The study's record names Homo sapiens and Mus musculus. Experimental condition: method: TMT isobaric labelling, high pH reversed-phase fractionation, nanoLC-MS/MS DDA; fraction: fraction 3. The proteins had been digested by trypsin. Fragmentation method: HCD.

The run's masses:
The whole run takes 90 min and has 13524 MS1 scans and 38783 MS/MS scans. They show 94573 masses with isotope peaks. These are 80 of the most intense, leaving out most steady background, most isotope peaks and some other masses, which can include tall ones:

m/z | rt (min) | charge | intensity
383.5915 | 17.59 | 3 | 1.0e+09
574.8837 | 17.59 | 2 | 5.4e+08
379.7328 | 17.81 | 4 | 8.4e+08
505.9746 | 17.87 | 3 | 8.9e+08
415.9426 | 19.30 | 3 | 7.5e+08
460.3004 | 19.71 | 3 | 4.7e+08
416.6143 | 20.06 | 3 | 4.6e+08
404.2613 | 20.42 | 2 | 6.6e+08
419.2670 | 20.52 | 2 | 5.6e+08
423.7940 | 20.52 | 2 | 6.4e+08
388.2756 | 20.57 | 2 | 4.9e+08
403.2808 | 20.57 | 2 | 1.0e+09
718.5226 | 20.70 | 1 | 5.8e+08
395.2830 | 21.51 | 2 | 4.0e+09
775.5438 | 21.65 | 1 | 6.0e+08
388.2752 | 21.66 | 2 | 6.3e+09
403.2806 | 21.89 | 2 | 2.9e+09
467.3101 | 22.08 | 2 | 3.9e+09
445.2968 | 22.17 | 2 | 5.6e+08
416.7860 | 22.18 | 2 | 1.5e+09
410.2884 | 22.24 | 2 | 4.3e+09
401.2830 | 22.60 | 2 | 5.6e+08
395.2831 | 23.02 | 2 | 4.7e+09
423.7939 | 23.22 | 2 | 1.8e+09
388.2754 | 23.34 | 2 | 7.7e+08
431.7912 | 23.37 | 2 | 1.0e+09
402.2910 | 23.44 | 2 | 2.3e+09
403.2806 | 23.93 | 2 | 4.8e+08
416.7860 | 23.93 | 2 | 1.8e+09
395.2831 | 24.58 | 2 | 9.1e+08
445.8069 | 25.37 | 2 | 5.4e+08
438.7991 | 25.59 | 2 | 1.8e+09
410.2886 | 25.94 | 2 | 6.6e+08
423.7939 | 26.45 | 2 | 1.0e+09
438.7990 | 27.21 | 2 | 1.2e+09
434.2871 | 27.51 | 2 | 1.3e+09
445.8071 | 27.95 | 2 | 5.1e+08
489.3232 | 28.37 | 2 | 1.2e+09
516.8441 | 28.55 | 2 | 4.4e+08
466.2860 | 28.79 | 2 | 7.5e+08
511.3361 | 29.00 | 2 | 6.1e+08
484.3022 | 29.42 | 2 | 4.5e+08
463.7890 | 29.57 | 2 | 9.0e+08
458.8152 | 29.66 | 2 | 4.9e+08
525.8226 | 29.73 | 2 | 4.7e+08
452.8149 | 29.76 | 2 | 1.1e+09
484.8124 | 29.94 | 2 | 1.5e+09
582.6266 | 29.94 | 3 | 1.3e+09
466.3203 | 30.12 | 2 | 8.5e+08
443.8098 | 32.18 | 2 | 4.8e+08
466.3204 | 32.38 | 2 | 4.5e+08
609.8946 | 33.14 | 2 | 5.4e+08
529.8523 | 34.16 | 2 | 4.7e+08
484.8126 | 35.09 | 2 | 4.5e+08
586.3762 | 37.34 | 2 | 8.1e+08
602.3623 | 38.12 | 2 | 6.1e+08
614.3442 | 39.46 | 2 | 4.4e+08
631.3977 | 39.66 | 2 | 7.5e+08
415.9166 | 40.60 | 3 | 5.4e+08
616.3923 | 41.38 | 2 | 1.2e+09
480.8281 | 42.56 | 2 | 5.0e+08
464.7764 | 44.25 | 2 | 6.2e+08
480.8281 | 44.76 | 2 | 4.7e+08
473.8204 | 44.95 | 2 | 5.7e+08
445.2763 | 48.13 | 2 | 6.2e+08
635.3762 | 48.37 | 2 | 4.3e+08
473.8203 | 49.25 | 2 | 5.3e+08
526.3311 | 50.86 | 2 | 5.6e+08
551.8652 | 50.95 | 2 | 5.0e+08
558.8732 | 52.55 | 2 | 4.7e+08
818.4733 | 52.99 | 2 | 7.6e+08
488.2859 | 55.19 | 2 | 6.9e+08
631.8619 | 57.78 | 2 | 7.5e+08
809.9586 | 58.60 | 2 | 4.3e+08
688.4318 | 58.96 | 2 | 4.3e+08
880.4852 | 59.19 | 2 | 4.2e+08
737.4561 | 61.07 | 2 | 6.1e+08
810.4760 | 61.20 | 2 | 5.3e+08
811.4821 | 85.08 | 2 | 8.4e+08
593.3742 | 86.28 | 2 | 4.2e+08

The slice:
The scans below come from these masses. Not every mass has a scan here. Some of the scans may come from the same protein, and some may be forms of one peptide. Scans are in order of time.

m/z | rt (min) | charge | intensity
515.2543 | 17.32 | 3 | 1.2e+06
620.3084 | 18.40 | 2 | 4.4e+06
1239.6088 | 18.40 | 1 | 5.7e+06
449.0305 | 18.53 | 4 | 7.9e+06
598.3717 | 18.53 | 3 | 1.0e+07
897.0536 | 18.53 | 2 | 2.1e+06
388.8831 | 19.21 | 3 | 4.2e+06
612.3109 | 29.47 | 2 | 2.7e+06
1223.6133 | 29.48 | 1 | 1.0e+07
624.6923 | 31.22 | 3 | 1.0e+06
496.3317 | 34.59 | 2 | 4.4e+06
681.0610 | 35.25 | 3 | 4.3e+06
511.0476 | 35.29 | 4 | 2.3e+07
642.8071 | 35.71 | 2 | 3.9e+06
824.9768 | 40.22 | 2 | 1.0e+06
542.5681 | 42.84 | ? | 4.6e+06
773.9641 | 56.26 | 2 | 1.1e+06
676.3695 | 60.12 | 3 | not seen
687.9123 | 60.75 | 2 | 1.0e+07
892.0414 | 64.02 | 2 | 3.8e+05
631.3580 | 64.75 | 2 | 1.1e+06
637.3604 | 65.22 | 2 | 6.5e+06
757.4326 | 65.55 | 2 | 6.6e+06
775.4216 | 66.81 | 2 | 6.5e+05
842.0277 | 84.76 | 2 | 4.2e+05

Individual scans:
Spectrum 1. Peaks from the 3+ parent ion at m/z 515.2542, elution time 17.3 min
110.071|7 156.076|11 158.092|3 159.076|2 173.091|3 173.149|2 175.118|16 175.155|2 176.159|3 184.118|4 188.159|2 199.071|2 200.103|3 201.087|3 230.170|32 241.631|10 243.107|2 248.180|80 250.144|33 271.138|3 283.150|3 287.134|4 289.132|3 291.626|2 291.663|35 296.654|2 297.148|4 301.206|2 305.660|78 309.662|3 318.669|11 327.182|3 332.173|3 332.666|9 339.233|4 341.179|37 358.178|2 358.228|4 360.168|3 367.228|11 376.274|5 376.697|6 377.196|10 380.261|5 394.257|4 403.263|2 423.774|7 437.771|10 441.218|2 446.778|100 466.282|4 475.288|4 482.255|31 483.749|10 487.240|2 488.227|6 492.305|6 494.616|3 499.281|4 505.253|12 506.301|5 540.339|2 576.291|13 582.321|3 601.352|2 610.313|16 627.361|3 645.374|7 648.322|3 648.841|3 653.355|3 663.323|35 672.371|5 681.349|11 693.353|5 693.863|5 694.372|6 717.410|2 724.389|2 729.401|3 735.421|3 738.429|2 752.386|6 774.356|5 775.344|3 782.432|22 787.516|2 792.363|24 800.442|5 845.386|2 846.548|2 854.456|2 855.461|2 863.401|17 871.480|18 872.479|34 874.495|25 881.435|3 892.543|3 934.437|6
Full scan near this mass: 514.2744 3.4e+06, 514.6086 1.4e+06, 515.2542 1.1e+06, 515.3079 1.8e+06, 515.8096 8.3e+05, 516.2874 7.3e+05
Peptide matches:
1. (tmt)-HDQAAESAQAMR | 0.99
Protein: Golgb1 protein (Golgb1, B2RWW2)
Peak assignments: y1 (175.118), y3 (377.196), y4 (505.253), y5 (576.291), y6 (663.323), y7 (792.363), y8 (863.401), y9 (934.437), b1 (367.228), b1++ (184.118), b2 (482.255), b2++ (241.631), b3 (610.313), b3++ (305.660), b4 (681.349), b4++ (341.179), b5 (752.386), b5++ (376.697), b6 (881.435), b6++ (441.218), y1-NH3 (158.092), y2-NH3 (289.132), y3-NH3 (360.168), y4-H2O (487.240), y4-NH3 (488.227), y7-H2O (774.356), y7-NH3 (775.344), y8-H2O (845.386), b3-H2O++ (296.654), b3-NH3++ (297.148), b4-H2O++ (332.173), b4-NH3++ (332.666), a1 (339.233), a3 (582.321), a4 (653.355), a5 (724.389), int SA (159.076), int AE-CO (173.091), int QA (200.103), int AE (201.087), int QAA (271.138), int SAQ (287.134), imm(H) (110.071), tag ion (230.170)

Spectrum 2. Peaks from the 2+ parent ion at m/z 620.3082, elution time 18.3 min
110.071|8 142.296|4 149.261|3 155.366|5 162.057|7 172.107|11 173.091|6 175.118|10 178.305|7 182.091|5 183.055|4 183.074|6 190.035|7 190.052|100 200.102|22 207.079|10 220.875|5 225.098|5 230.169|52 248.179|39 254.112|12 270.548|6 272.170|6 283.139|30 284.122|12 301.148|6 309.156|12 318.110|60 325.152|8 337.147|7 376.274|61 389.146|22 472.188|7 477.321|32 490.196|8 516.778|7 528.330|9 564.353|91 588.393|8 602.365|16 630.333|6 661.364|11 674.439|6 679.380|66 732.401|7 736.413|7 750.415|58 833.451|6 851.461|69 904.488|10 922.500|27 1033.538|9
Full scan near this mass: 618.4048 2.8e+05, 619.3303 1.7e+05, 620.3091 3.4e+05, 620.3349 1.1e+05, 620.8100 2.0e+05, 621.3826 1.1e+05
Peptide matches:
1. (ac)-M(ox)QATADSTK(tmt) | 0.99
Protein: Reticulon (Rtn1, A3QM89)
Peak assignments: y1 (376.274), y2 (477.321), y3 (564.353), y4 (679.380), y5 (750.415), y6 (851.461), y7 (922.500), b1 (190.052), b2 (318.110), b3 (389.146), b4 (490.196), y4-H2O (661.364), y5-H2O (732.401), y6-H2O (833.451), y7-H2O (904.488), y8-NH3 (1033.538), y8-H2O++ (516.778), b2-CH4SO (254.112), b4-H2O (472.188), a1 (162.057), int QA-CO (172.107), int AT (173.091), int QA (200.102), int QAT-H2O (283.139), int QAT (301.148), tag ion (230.169)

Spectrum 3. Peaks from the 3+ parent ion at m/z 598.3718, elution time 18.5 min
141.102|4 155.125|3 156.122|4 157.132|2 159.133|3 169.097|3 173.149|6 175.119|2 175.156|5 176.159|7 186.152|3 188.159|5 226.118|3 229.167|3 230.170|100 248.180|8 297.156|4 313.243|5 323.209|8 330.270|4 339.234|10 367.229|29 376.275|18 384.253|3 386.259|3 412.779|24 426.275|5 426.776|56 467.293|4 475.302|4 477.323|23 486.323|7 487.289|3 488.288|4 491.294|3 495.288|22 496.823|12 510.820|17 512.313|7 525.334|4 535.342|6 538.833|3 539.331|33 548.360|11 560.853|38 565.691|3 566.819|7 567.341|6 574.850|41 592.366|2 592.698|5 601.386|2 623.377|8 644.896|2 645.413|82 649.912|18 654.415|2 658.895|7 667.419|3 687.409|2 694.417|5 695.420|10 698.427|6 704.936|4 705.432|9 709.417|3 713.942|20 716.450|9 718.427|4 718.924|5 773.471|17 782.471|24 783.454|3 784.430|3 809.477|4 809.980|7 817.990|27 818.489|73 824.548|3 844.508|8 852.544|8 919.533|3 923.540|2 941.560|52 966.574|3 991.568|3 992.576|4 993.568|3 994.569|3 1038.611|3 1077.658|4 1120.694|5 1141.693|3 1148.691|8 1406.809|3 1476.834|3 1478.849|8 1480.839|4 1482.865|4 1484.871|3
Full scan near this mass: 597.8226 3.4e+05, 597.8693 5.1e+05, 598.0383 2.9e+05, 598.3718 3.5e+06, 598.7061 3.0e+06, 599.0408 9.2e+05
Peptide matches:
1. (tmt)-HQK(tmt)PAGAPATK(tmt) | 0.99
Protein: Signal recognition particle subunit SRP72 (Srp72, F8VQC1)
Peak assignments: y1 (376.275), y2 (477.323), y3 (548.360), y4 (645.413), y4++ (323.209), y5 (716.450), y6 (773.471), y7 (844.508), y8 (941.560), y9++ (649.912), y10++ (713.942), b1 (367.229), b2 (495.288), b3 (852.544), b3++ (426.776), b4++ (475.302), b5++ (510.820), b6 (1077.658), b6++ (539.331), b7 (1148.691), b7++ (574.850), b8++ (623.377), b9++ (658.895), b10++ (709.417), y10-H2O++ (704.936), y10-NH3++ (705.432), a1 (339.234), a2 (467.293), a3 (824.548), a7 (1120.694), precursor-H2O+++ (592.366), precursor-NH3+++ (592.698), int PA-CO (141.102), int PA (169.097), int PAG (226.118), int PAGA (297.156), int QK(tmt) (486.323), int QK(tmt)PA (654.415), tag ion (230.170)

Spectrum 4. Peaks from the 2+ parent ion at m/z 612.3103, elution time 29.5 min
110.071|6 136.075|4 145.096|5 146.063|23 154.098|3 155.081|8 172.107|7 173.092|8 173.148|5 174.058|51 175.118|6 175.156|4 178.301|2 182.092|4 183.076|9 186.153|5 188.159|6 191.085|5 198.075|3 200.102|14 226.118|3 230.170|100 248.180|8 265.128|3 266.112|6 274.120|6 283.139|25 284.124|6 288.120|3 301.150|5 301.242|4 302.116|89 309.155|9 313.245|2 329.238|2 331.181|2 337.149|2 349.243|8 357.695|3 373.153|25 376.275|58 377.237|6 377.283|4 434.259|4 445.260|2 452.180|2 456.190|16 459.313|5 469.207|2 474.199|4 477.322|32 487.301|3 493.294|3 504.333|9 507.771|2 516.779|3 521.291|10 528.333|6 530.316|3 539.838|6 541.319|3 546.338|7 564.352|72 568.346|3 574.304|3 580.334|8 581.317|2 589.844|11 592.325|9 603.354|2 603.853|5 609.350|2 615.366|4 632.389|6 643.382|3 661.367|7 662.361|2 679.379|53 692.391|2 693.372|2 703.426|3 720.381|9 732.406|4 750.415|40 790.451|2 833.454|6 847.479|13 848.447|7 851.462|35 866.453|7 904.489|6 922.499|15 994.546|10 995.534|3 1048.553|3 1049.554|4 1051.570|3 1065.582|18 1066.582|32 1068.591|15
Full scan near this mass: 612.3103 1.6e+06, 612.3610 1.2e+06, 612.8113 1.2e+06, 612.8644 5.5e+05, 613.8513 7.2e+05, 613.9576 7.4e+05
Compared with scan 2, the neutral mass is about 16.00 Da lighter. Shared peaks include that scan's y1, y2, y3, y4, y5, y6 and y7. Shifted by that mass: scan 2's b1 to 174.058, b2 to 302.116, b3 to 373.153, b4 to 474.199.
Peptide matches:
1. (ac)-MQATADSTK(tmt) | 0.99
Protein: Reticulon (Rtn1, A3QM89)
Peak assignments: y1 (376.275), y2 (477.322), y3 (564.352), y4 (679.379), y5 (750.415), y6 (851.462), y7 (922.499), b1 (174.058), b2 (302.116), b3 (373.153), b4 (474.199), y2-H2O (459.313), y3-H2O (546.338), y4-H2O (661.367), y4-NH3 (662.361), y5-H2O (732.406), y6-H2O (833.454), y7-H2O (904.489), y8-H2O++ (516.779), b4-H2O (456.190), a1 (146.063), a2 (274.120), int AT-CO (145.096), int AT-H2O (155.081), int QA-CO (172.107), int AT (173.092), int QA (200.102), int QAT-H2O (283.139), int TAD (288.120), int QAT (301.150), tag ion (230.170)
Probably co-isolated: (tmt)-FGSAQQK(tmt), 2+, precursor 612.36. Ions: b2 (434.259), y2 (504.333), b3 (521.291), b4 (592.325), y3 (632.389), y4 (703.426), b5 (720.381), y6 (847.479), b6 (848.447)

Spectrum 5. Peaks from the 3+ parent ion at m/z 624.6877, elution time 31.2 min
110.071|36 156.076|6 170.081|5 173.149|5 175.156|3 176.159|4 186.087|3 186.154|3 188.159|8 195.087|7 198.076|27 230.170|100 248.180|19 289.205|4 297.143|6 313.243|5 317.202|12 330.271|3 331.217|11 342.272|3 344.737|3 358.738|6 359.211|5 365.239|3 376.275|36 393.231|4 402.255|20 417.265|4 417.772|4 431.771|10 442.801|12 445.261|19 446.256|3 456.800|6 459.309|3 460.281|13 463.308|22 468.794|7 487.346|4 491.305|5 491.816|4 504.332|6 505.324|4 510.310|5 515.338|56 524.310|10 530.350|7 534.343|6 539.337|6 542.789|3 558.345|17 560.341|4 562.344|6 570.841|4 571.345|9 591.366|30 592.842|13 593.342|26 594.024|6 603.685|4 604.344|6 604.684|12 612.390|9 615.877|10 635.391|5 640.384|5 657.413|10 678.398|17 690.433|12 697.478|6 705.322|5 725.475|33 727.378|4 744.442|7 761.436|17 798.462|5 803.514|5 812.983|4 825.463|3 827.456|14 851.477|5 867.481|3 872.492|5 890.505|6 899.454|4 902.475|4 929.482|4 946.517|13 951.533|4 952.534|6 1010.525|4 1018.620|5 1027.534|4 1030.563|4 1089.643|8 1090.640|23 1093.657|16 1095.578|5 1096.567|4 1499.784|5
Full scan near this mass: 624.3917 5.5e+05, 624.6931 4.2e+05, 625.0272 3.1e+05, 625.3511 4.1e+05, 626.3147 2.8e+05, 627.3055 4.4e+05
Peptide matches:
1. (tmt)-TAIPLHGQM(ox)SQSK(tmt) | 0.99
Protein: Probable ATP-dependent RNA helicase DDX47 (Ddx47, Q9CWX9)
Peak assignments: y1 (376.275), y2 (463.308), y3 (591.366), y4 (678.398), b1 (331.217), b2 (402.255), b3 (515.338), b4 (612.390), b5 (725.475), b6++ (431.771), b7++ (460.281), b8++ (524.310), y5-CH4SO (761.436), y7-CH4SO (946.517), a3 (487.346), a5 (697.478), imm(H) (110.071), tag ion (230.170)

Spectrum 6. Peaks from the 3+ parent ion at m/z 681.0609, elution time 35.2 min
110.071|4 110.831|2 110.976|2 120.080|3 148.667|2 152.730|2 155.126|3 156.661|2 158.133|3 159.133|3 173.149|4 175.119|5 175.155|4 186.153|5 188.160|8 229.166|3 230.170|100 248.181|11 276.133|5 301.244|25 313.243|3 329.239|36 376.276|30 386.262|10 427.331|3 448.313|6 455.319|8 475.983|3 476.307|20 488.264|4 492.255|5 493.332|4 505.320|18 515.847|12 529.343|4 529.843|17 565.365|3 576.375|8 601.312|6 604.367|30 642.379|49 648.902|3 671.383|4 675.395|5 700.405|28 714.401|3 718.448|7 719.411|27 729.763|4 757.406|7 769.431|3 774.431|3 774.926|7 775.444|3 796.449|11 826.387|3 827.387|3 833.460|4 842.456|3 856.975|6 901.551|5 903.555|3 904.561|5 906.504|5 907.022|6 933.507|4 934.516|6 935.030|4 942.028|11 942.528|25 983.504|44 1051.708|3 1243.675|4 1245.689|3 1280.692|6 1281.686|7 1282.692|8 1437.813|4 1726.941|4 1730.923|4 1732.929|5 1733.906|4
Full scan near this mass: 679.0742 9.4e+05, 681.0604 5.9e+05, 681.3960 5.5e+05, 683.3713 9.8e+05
Peptide matches:
1. (tmt)-VFQPK(tmt)PEDHEK(tmt) | 0.99
Protein: Large ribosomal subunit protein uL30m (Mrpl30, Q9D7N6)
Peak assignments: y1 (376.276), y2 (505.320), y3 (642.379), y4 (757.406), y6 (983.504), y6++ (492.255), y8 (1437.813), y8++ (719.411), y10++ (856.975), b1 (329.239), b2 (476.307), b3 (604.367), b5++ (529.843), b8++ (700.405), b10++ (833.460), y9-H2O++ (774.431), y9-NH3++ (774.926), a1 (301.244), a2 (448.313), a3 (576.375), int FQ (276.133), int PK(tmt) (455.319), int PK(tmt)PEDH (933.507), imm(H) (110.071), imm(F) (120.080), tag ion (230.170)

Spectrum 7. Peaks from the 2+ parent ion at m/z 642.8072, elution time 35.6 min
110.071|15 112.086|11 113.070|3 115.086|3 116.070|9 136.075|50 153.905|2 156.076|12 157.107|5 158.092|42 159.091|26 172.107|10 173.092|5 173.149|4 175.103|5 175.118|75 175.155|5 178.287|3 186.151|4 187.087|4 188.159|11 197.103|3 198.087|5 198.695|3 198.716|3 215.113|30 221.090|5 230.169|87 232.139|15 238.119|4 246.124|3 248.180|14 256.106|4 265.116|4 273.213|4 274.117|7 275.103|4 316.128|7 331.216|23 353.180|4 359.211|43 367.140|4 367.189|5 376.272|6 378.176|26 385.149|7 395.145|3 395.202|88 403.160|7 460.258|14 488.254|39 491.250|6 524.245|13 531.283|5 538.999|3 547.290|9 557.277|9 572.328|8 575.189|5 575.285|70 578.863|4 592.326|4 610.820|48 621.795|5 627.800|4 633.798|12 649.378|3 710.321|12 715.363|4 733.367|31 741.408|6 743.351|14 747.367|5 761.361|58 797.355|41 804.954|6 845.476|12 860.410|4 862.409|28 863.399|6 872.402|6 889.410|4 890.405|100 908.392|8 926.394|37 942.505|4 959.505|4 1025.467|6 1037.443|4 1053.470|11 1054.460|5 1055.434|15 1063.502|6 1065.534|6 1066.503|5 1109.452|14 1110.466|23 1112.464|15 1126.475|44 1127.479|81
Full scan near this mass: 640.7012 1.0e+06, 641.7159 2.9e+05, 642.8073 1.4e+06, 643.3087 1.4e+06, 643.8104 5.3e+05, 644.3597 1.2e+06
Peptide matches:
1. (tmt)-EESWEYGR | 0.99
Protein: Putative RNA-binding protein Luc7-like 1 (Luc7l, Q9CYI4)
Peak assignments: y1 (175.118), y2 (232.139), y3 (395.202), y4 (524.245), y5 (710.321), y6 (797.355), y7 (926.394), b1 (359.211), b2 (488.254), b3 (575.285), b4 (761.361), b5 (890.405), b6 (1053.470), y1-H2O (157.107), y1-NH3 (158.092), y2-NH3 (215.113), y3-NH3 (378.176), y7-H2O (908.392), b3-H2O (557.277), b4-H2O (743.351), b5-H2O (872.402), a1 (331.216), a2 (460.258), a3 (547.290), a4 (733.367), a5 (862.409), a6 (1025.467), precursor-H2O++ (633.798), int YG (221.090), int SW-CO (246.124), int SW-H2O (256.106), int SW (274.117), int WE (316.128), int ESW-H2O (385.149), int ESW (403.160), imm(R-NH3) (112.086), imm(Y) (136.075), imm(W) (159.091), tag ion (230.169)

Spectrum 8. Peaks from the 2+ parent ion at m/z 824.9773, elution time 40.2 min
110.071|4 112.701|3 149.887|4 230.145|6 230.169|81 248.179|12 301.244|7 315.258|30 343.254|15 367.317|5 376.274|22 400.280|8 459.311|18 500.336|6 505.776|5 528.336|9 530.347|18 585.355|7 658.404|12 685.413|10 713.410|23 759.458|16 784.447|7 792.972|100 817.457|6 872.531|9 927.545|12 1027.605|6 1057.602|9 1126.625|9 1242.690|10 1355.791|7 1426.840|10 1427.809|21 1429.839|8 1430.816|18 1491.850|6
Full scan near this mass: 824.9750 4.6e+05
Peptide matches:
1. (tmt)-IGQGQLTQAM(ox)K(tmt) | 0.99
Protein: Signal recognition particle subunit SRP72 (Srp72, F8VQC1)
Peak assignments: y1 (376.274), b1 (343.254), b2 (400.280), b3 (528.336), b4 (585.355), b5 (713.410), b7 (927.545), b9 (1126.625), y2-CH4SO (459.311), y3-CH4SO (530.347), y4-CH4SO (658.404), y5-CH4SO (759.458), a1 (315.258), a3 (500.336), precursor-CH4SO++ (792.972), tag ion (230.169)

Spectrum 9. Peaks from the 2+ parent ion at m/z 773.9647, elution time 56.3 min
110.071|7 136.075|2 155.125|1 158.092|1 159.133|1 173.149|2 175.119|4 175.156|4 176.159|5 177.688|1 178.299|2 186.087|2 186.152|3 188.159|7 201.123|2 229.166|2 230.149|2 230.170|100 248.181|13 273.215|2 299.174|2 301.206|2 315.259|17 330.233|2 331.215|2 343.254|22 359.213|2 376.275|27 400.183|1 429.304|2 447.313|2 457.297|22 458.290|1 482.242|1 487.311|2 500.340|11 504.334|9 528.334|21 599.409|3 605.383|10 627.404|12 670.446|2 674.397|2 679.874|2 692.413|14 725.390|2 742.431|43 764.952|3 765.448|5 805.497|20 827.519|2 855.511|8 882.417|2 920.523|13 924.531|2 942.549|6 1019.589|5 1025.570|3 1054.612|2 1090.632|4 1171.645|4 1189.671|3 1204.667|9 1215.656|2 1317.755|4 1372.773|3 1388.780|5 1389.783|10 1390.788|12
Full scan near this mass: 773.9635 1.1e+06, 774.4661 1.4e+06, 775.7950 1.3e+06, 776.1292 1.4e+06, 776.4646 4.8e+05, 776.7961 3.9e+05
Peptide matches:
1. (tmt)-LNAVDLSTQK(tmt) | 0.99
Protein: Olfactomedin-like protein 2B (Olfml2b, Q3V1G4)
Peak assignments: y1 (376.275), y2 (504.334), y3 (605.383), y4 (692.413), y5 (805.497), y6 (920.523), y7 (1019.589), y8 (1090.632), y9 (1204.667), b1 (343.254), b2 (457.297), b3 (528.334), b4 (627.404), b5 (742.431), b6 (855.511), b7 (942.549), b9 (1171.645), y2-NH3 (487.311), y4-H2O (674.397), b7-H2O (924.531), a1 (315.259), a2 (429.304), a3 (500.340), a4 (599.409), a6 (827.519), precursor-H2O++ (764.952), precursor-NH3++ (765.448), int NA-CO (158.092), int NA (186.087), int LS (201.123), int NAVD (400.183), tag ion (230.170)

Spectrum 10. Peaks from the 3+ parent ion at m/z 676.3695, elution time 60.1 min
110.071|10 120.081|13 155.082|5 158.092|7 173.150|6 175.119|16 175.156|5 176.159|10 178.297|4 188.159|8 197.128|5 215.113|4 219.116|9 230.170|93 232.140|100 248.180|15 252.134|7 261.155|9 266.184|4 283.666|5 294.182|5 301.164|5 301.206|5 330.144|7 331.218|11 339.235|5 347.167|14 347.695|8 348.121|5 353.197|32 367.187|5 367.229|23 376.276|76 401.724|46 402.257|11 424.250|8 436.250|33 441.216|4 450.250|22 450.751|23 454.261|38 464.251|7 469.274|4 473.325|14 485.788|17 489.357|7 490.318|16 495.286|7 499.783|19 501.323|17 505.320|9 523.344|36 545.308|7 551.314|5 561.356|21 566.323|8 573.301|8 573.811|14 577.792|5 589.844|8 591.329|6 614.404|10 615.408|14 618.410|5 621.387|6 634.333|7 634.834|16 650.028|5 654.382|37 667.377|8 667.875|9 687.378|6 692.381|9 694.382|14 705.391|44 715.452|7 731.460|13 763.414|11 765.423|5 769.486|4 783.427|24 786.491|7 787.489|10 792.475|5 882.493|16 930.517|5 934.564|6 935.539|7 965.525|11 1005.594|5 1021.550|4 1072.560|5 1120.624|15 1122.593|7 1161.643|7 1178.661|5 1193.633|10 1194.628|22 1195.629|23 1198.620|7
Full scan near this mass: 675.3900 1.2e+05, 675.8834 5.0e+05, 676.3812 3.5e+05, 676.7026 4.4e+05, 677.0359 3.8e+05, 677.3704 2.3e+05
Peptide matches:
1. (tmt)-HSPPGPPVM(ox)VEMFK(tmt) | 0.99
Protein: Obscurin-like protein 1 (Obsl1, D3YYU8)
Peak assignments: y1 (376.276), y2 (523.344), y3 (654.382), y4 (783.427), y5 (882.493), b1 (367.229), b2 (454.261), b3 (551.314), b5 (705.391), b5++ (353.197), b6++ (401.724), b7++ (450.250), b8++ (499.783), b9++ (573.301), y4-H2O (765.423), b2-H2O (436.250), b5-H2O (687.378), a1 (339.235), int PPG (252.134), int PPV (294.182), int PPVM(ox) (441.216), int PPGPPV (545.308), imm(H) (110.071), imm(F) (120.081), tag ion (230.170), b7++ 13C (450.751)

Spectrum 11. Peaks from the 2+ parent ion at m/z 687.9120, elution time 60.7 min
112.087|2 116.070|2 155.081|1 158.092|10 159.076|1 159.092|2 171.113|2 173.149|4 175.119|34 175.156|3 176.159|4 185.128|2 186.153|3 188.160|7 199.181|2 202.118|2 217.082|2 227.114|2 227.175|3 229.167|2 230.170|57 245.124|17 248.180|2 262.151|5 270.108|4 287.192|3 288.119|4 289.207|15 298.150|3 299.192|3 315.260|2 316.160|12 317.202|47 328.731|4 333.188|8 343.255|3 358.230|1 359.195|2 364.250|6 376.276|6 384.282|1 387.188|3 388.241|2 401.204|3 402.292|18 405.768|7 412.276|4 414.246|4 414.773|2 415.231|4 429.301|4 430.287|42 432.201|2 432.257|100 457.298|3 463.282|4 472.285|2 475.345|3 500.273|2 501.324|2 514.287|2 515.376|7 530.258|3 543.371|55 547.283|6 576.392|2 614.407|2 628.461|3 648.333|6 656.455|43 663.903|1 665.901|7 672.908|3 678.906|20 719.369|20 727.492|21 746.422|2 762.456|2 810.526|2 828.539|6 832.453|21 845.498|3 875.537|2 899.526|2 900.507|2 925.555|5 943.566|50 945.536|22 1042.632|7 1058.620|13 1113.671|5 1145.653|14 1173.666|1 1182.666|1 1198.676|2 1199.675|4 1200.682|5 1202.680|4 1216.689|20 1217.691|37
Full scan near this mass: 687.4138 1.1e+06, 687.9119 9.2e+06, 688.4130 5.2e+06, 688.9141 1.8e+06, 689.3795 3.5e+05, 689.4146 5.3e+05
Peptide matches:
1. (tmt)-SILLATDVASR | 0.99
Protein: Probable ATP-dependent RNA helicase DDX47 (Ddx47, Q9CWX9)
Peak assignments: y1 (175.119), y2 (262.151), y3 (333.188), y4 (432.257), y5 (547.283), y6 (648.333), y7 (719.369), y8 (832.453), y9 (945.536), y10 (1058.620), b1 (317.202), b2 (430.287), b3 (543.371), b4 (656.455), b5 (727.492), b6 (828.539), b7 (943.566), b8 (1042.632), b9 (1113.671), y1-NH3 (158.092), y2-NH3 (245.124), y3-NH3 (316.160), y4-H2O (414.246), y4-NH3 (415.231), y5-NH3 (530.258), b2-H2O (412.276), b6-H2O (810.526), b7-H2O (925.555), a1 (289.207), a2 (402.292), a3 (515.376), a4 (628.461), precursor-H2O++ (678.906), int AS (159.076), int VA (171.113), int LA (185.128), int IL-CO (199.181), int TD (217.082), int IL (227.175), int ATD-H2O (270.108), int ATD (288.119), int ATDV (387.188), int LATD (401.204), imm(R-NH3) (112.087), tag ion (230.170)

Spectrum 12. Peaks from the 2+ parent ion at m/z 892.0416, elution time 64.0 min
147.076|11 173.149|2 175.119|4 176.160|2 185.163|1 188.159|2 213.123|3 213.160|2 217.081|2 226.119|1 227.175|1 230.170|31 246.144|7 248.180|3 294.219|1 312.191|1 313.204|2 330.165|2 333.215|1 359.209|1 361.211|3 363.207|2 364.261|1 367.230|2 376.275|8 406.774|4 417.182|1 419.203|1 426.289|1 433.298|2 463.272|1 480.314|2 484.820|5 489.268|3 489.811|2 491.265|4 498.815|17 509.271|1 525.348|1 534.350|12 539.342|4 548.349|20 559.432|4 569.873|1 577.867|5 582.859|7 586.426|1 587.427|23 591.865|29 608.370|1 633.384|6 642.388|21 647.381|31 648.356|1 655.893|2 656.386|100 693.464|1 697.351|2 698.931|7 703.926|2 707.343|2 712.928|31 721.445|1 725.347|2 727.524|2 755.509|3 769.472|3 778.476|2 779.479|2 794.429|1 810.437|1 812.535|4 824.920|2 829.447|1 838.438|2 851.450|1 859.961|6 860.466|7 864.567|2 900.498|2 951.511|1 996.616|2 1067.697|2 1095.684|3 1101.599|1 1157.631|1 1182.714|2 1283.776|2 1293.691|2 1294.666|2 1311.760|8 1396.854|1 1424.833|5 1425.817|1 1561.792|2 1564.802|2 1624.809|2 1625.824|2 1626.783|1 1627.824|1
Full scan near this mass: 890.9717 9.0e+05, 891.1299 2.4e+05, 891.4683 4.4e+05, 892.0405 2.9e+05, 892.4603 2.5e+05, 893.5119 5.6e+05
Peptide matches:
1. (tmt)-K(tmt)PAGPSVSELIVQ | 0.99
Protein: Histone H1.1 (H1-1, P43275)
Peak assignments: y1 (147.076), y2 (246.144), b1 (587.427), b3 (755.509), b4 (812.535), b6 (996.616), b6++ (498.815), b7 (1095.684), b7++ (548.349), b8 (1182.714), b8++ (591.865), b9 (1311.760), b9++ (656.386), b10 (1424.833), b10++ (712.928), b11++ (769.472), b6-H2O++ (489.811), b7-H2O++ (539.342), b8-H2O++ (582.859), b9-H2O++ (647.381), b10-H2O++ (703.926), a1 (559.432), a3 (727.524), a7 (1067.697), a9 (1283.776), a10 (1396.854), int IV-CO (185.163), int IV (213.160), int SE (217.081), int PAG (226.119), int LI (227.175), int SEL (330.165), int PAGPSV (509.271), tag ion (230.170)

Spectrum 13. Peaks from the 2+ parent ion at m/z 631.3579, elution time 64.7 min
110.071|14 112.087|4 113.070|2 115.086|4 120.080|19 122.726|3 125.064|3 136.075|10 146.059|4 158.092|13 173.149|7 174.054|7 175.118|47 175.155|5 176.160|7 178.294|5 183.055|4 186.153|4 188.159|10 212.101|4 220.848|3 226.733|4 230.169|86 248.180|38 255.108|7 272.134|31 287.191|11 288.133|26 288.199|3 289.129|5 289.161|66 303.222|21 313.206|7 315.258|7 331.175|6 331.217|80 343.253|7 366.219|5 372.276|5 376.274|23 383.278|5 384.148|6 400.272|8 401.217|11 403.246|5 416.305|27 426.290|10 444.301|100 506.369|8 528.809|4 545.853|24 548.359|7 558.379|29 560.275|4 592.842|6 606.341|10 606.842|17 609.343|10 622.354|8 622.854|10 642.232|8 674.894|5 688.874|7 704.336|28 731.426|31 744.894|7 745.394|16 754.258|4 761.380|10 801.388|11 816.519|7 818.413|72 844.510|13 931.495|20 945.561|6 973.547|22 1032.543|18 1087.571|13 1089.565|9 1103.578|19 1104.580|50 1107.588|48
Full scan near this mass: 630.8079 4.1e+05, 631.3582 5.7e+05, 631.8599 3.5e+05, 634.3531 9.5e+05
Peptide matches:
1. (tmt)-TIPW(kyn)LENR | 0.90
Protein: Alpha-actinin-1 (Actn1, Q7TPR4) (or a close relative)
Peak assignments: y1 (175.118), y2 (289.161), y6 (818.413), y7 (931.495), b1 (331.217), b2 (444.301), b4 (731.426), b5 (844.510), b6 (973.547), y1-NH3 (158.092), y2-NH3 (272.134), y5-NH3 (704.336), y6-NH3 (801.388), b2-H2O (426.290), a1 (303.222), a2 (416.305), a5 (816.519), a6 (945.561), precursor-H2O++ (622.354), int PW(kyn) (288.133), int IPW(kyn) (401.217), imm(R-NH3) (112.087), tag ion (230.169), precursor-H2O++ 13C (622.854)

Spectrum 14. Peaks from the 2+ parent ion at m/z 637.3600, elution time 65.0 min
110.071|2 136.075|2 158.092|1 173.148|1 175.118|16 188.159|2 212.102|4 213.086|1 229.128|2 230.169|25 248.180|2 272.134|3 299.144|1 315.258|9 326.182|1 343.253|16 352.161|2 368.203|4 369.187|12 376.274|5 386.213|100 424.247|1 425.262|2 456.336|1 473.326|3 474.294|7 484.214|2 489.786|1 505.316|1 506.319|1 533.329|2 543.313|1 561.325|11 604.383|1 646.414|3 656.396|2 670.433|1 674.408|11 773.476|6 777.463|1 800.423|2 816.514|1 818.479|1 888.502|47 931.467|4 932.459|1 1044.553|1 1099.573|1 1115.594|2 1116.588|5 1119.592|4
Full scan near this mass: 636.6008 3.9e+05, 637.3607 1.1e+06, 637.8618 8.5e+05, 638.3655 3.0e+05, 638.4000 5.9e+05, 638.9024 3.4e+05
Peptide matches:
1. (tmt)-IMSIVDPNR | 0.99
Protein: Alpha-actinin-1 (Actn1, Q7TPR4)
Peak assignments: y1 (175.118), y3 (386.213), y7 (800.423), y8 (931.467), b1 (343.253), b2 (474.294), b3 (561.325), b4 (674.408), b5 (773.476), b6 (888.502), y1-NH3 (158.092), y2-NH3 (272.134), y3-H2O (368.203), y3-NH3 (369.187), y4-NH3 (484.214), b3-H2O (543.313), b4-H2O (656.396), a1 (315.258), a3 (533.329), a4 (646.414), int PN (212.102), int DP (213.086), tag ion (230.169)

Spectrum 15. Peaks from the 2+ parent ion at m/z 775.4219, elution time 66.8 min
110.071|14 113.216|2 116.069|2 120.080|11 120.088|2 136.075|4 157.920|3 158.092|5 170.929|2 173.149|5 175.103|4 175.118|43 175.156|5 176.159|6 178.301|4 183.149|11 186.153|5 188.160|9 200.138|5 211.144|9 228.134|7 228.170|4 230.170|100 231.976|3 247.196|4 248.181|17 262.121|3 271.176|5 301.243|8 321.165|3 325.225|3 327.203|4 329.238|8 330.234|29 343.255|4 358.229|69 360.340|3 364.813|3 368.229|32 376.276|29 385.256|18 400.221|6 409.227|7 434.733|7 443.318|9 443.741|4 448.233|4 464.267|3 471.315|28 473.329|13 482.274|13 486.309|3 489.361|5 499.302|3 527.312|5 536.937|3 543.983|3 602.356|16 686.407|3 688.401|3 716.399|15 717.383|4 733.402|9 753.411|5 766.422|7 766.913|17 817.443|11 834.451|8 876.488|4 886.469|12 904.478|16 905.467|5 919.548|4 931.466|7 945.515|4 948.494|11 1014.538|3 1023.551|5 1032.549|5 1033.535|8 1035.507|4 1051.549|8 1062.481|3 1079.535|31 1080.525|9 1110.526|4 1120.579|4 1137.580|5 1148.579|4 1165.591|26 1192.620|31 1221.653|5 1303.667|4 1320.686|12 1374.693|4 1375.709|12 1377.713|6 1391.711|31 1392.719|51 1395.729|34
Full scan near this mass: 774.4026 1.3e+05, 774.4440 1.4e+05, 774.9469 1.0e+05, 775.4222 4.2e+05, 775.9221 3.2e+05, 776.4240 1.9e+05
Peptide matches:
1. (tmt)-QIMNTSFNPLR | 0.99
Protein: Lipase maturation factor 1 (Lmf1, Q3U3R4)
Peak assignments: y1 (175.118), y3 (385.256), y4 (499.302), y6 (733.402), y7 (834.451), y8 (948.494), y9 (1079.535), y10 (1192.620), b1 (358.229), b2 (471.315), b3 (602.356), b4 (716.399), b5 (817.443), b6 (904.478), b7 (1051.549), b8 (1165.591), y1-NH3 (158.092), y2-NH3 (271.176), y3-NH3 (368.229), y4-NH3 (482.274), y8-NH3 (931.466), b6-H2O (886.469), b7-H2O (1033.535), a1 (330.234), a2 (443.318), a4 (688.401), a6 (876.488), a7 (1023.551), precursor-H2O++ (766.422), precursor-NH3++ (766.913), int PL-CO (183.149), int PL (211.144), int FN (262.121), imm(F) (120.080), tag ion (230.170)

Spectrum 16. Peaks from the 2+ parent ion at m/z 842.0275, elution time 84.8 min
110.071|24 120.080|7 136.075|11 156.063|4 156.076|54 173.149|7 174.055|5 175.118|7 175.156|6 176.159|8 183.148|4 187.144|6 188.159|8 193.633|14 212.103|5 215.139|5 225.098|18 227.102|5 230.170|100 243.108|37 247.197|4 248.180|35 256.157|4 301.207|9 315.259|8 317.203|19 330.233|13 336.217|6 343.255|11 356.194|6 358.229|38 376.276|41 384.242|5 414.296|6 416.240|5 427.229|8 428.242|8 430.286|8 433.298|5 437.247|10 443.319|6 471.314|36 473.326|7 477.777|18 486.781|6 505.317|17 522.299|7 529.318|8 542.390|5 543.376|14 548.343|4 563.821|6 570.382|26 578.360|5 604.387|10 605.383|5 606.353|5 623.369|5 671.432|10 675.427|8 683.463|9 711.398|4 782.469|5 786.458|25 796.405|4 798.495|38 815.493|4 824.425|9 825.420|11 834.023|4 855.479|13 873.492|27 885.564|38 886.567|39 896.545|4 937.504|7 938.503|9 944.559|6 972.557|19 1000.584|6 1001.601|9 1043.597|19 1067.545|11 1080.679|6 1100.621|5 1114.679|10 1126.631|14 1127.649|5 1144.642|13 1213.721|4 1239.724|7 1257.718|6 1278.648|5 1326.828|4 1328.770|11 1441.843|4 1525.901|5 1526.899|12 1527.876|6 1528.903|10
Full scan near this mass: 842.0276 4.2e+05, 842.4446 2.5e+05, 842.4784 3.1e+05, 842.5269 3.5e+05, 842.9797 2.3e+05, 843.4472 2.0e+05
Peptide matches:
1. (tmt)-QLVLDPLAVEK(tmt) | 0.99
Protein: Teashirt homolog 2 (Tshz2, Q68FE9)
Peak assignments: y1 (376.276), y2 (505.317), y3 (604.387), y4 (675.427), y6 (885.564), y7 (1000.584), b1 (358.229), b2 (471.314), b3 (570.382), b4 (683.463), b5 (798.495), y8-H2O++ (548.343), a1 (330.233), a2 (443.319), a3 (542.390), tag ion (230.170), y6 13C (886.567)

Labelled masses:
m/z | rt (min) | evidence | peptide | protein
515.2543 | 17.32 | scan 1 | (tmt)-HDQAAESAQAMR | Golgb1
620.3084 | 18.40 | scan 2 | (ac)-M(ox)QATADSTK(tmt) | Rtn1
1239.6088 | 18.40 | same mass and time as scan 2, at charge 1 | (ac)-M(ox)QATADSTK(tmt) | Rtn1
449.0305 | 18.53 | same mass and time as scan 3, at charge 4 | (tmt)-HQK(tmt)PAGAPATK(tmt) | Srp72
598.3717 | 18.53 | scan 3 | (tmt)-HQK(tmt)PAGAPATK(tmt) | Srp72
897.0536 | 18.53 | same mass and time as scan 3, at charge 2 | (tmt)-HQK(tmt)PAGAPATK(tmt) | Srp72
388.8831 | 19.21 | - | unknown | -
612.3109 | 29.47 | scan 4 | (ac)-MQATADSTK(tmt) | Rtn1
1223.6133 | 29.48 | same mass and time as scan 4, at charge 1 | (ac)-MQATADSTK(tmt) | Rtn1
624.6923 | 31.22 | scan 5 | (tmt)-TAIPLHGQM(ox)SQSK(tmt) | Ddx47
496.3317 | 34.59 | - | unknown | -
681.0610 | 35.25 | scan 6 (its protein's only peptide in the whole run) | (tmt)-VFQPK(tmt)PEDHEK(tmt) | Mrpl30 (rests on one peptide)
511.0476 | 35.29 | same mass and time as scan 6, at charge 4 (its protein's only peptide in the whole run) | (tmt)-VFQPK(tmt)PEDHEK(tmt) | Mrpl30 (rests on one peptide)
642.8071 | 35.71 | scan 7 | (tmt)-EESWEYGR | Luc7l
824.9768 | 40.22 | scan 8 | (tmt)-IGQGQLTQAM(ox)K(tmt) | Srp72
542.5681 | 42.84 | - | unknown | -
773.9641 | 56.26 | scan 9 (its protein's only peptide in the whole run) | (tmt)-LNAVDLSTQK(tmt) | Olfml2b (rests on one peptide)
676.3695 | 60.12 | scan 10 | (tmt)-HSPPGPPVM(ox)VEMFK(tmt) | Obsl1
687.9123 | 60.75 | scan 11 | (tmt)-SILLATDVASR | Ddx47
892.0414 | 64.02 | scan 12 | (tmt)-K(tmt)PAGPSVSELIVQ | H1-1
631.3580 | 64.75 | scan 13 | (tmt)-TIPW(kyn)LENR | Actn1 (or a close relative)
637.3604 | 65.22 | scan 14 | (tmt)-IMSIVDPNR | Actn1
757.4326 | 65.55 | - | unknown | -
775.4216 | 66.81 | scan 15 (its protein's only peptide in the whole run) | (tmt)-QIMNTSFNPLR | Lmf1 (rests on one peptide)
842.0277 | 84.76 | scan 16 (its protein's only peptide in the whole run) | (tmt)-QLVLDPLAVEK(tmt) | Tshz2 (rests on one peptide)

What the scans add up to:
- Scans 3 and 8: 2 peptides of Signal recognition particle subunit SRP72 (Srp72, F8VQC1). These scans cover residues 187-197 and 646-656 of its 671 residues.
- Scans 5 and 11: 2 peptides of Probable ATP-dependent RNA helicase DDX47 (Ddx47, Q9CWX9). These scans cover residues 289-301 and 315-325 of its 455 residues.
- Scans 13 and 14: 2 peptides of Alpha-actinin-1 (Actn1, Q7TPR4). These scans cover residues 293-300 and 795-803 of its 892 residues. 1 of the peptides could also come from a close relative.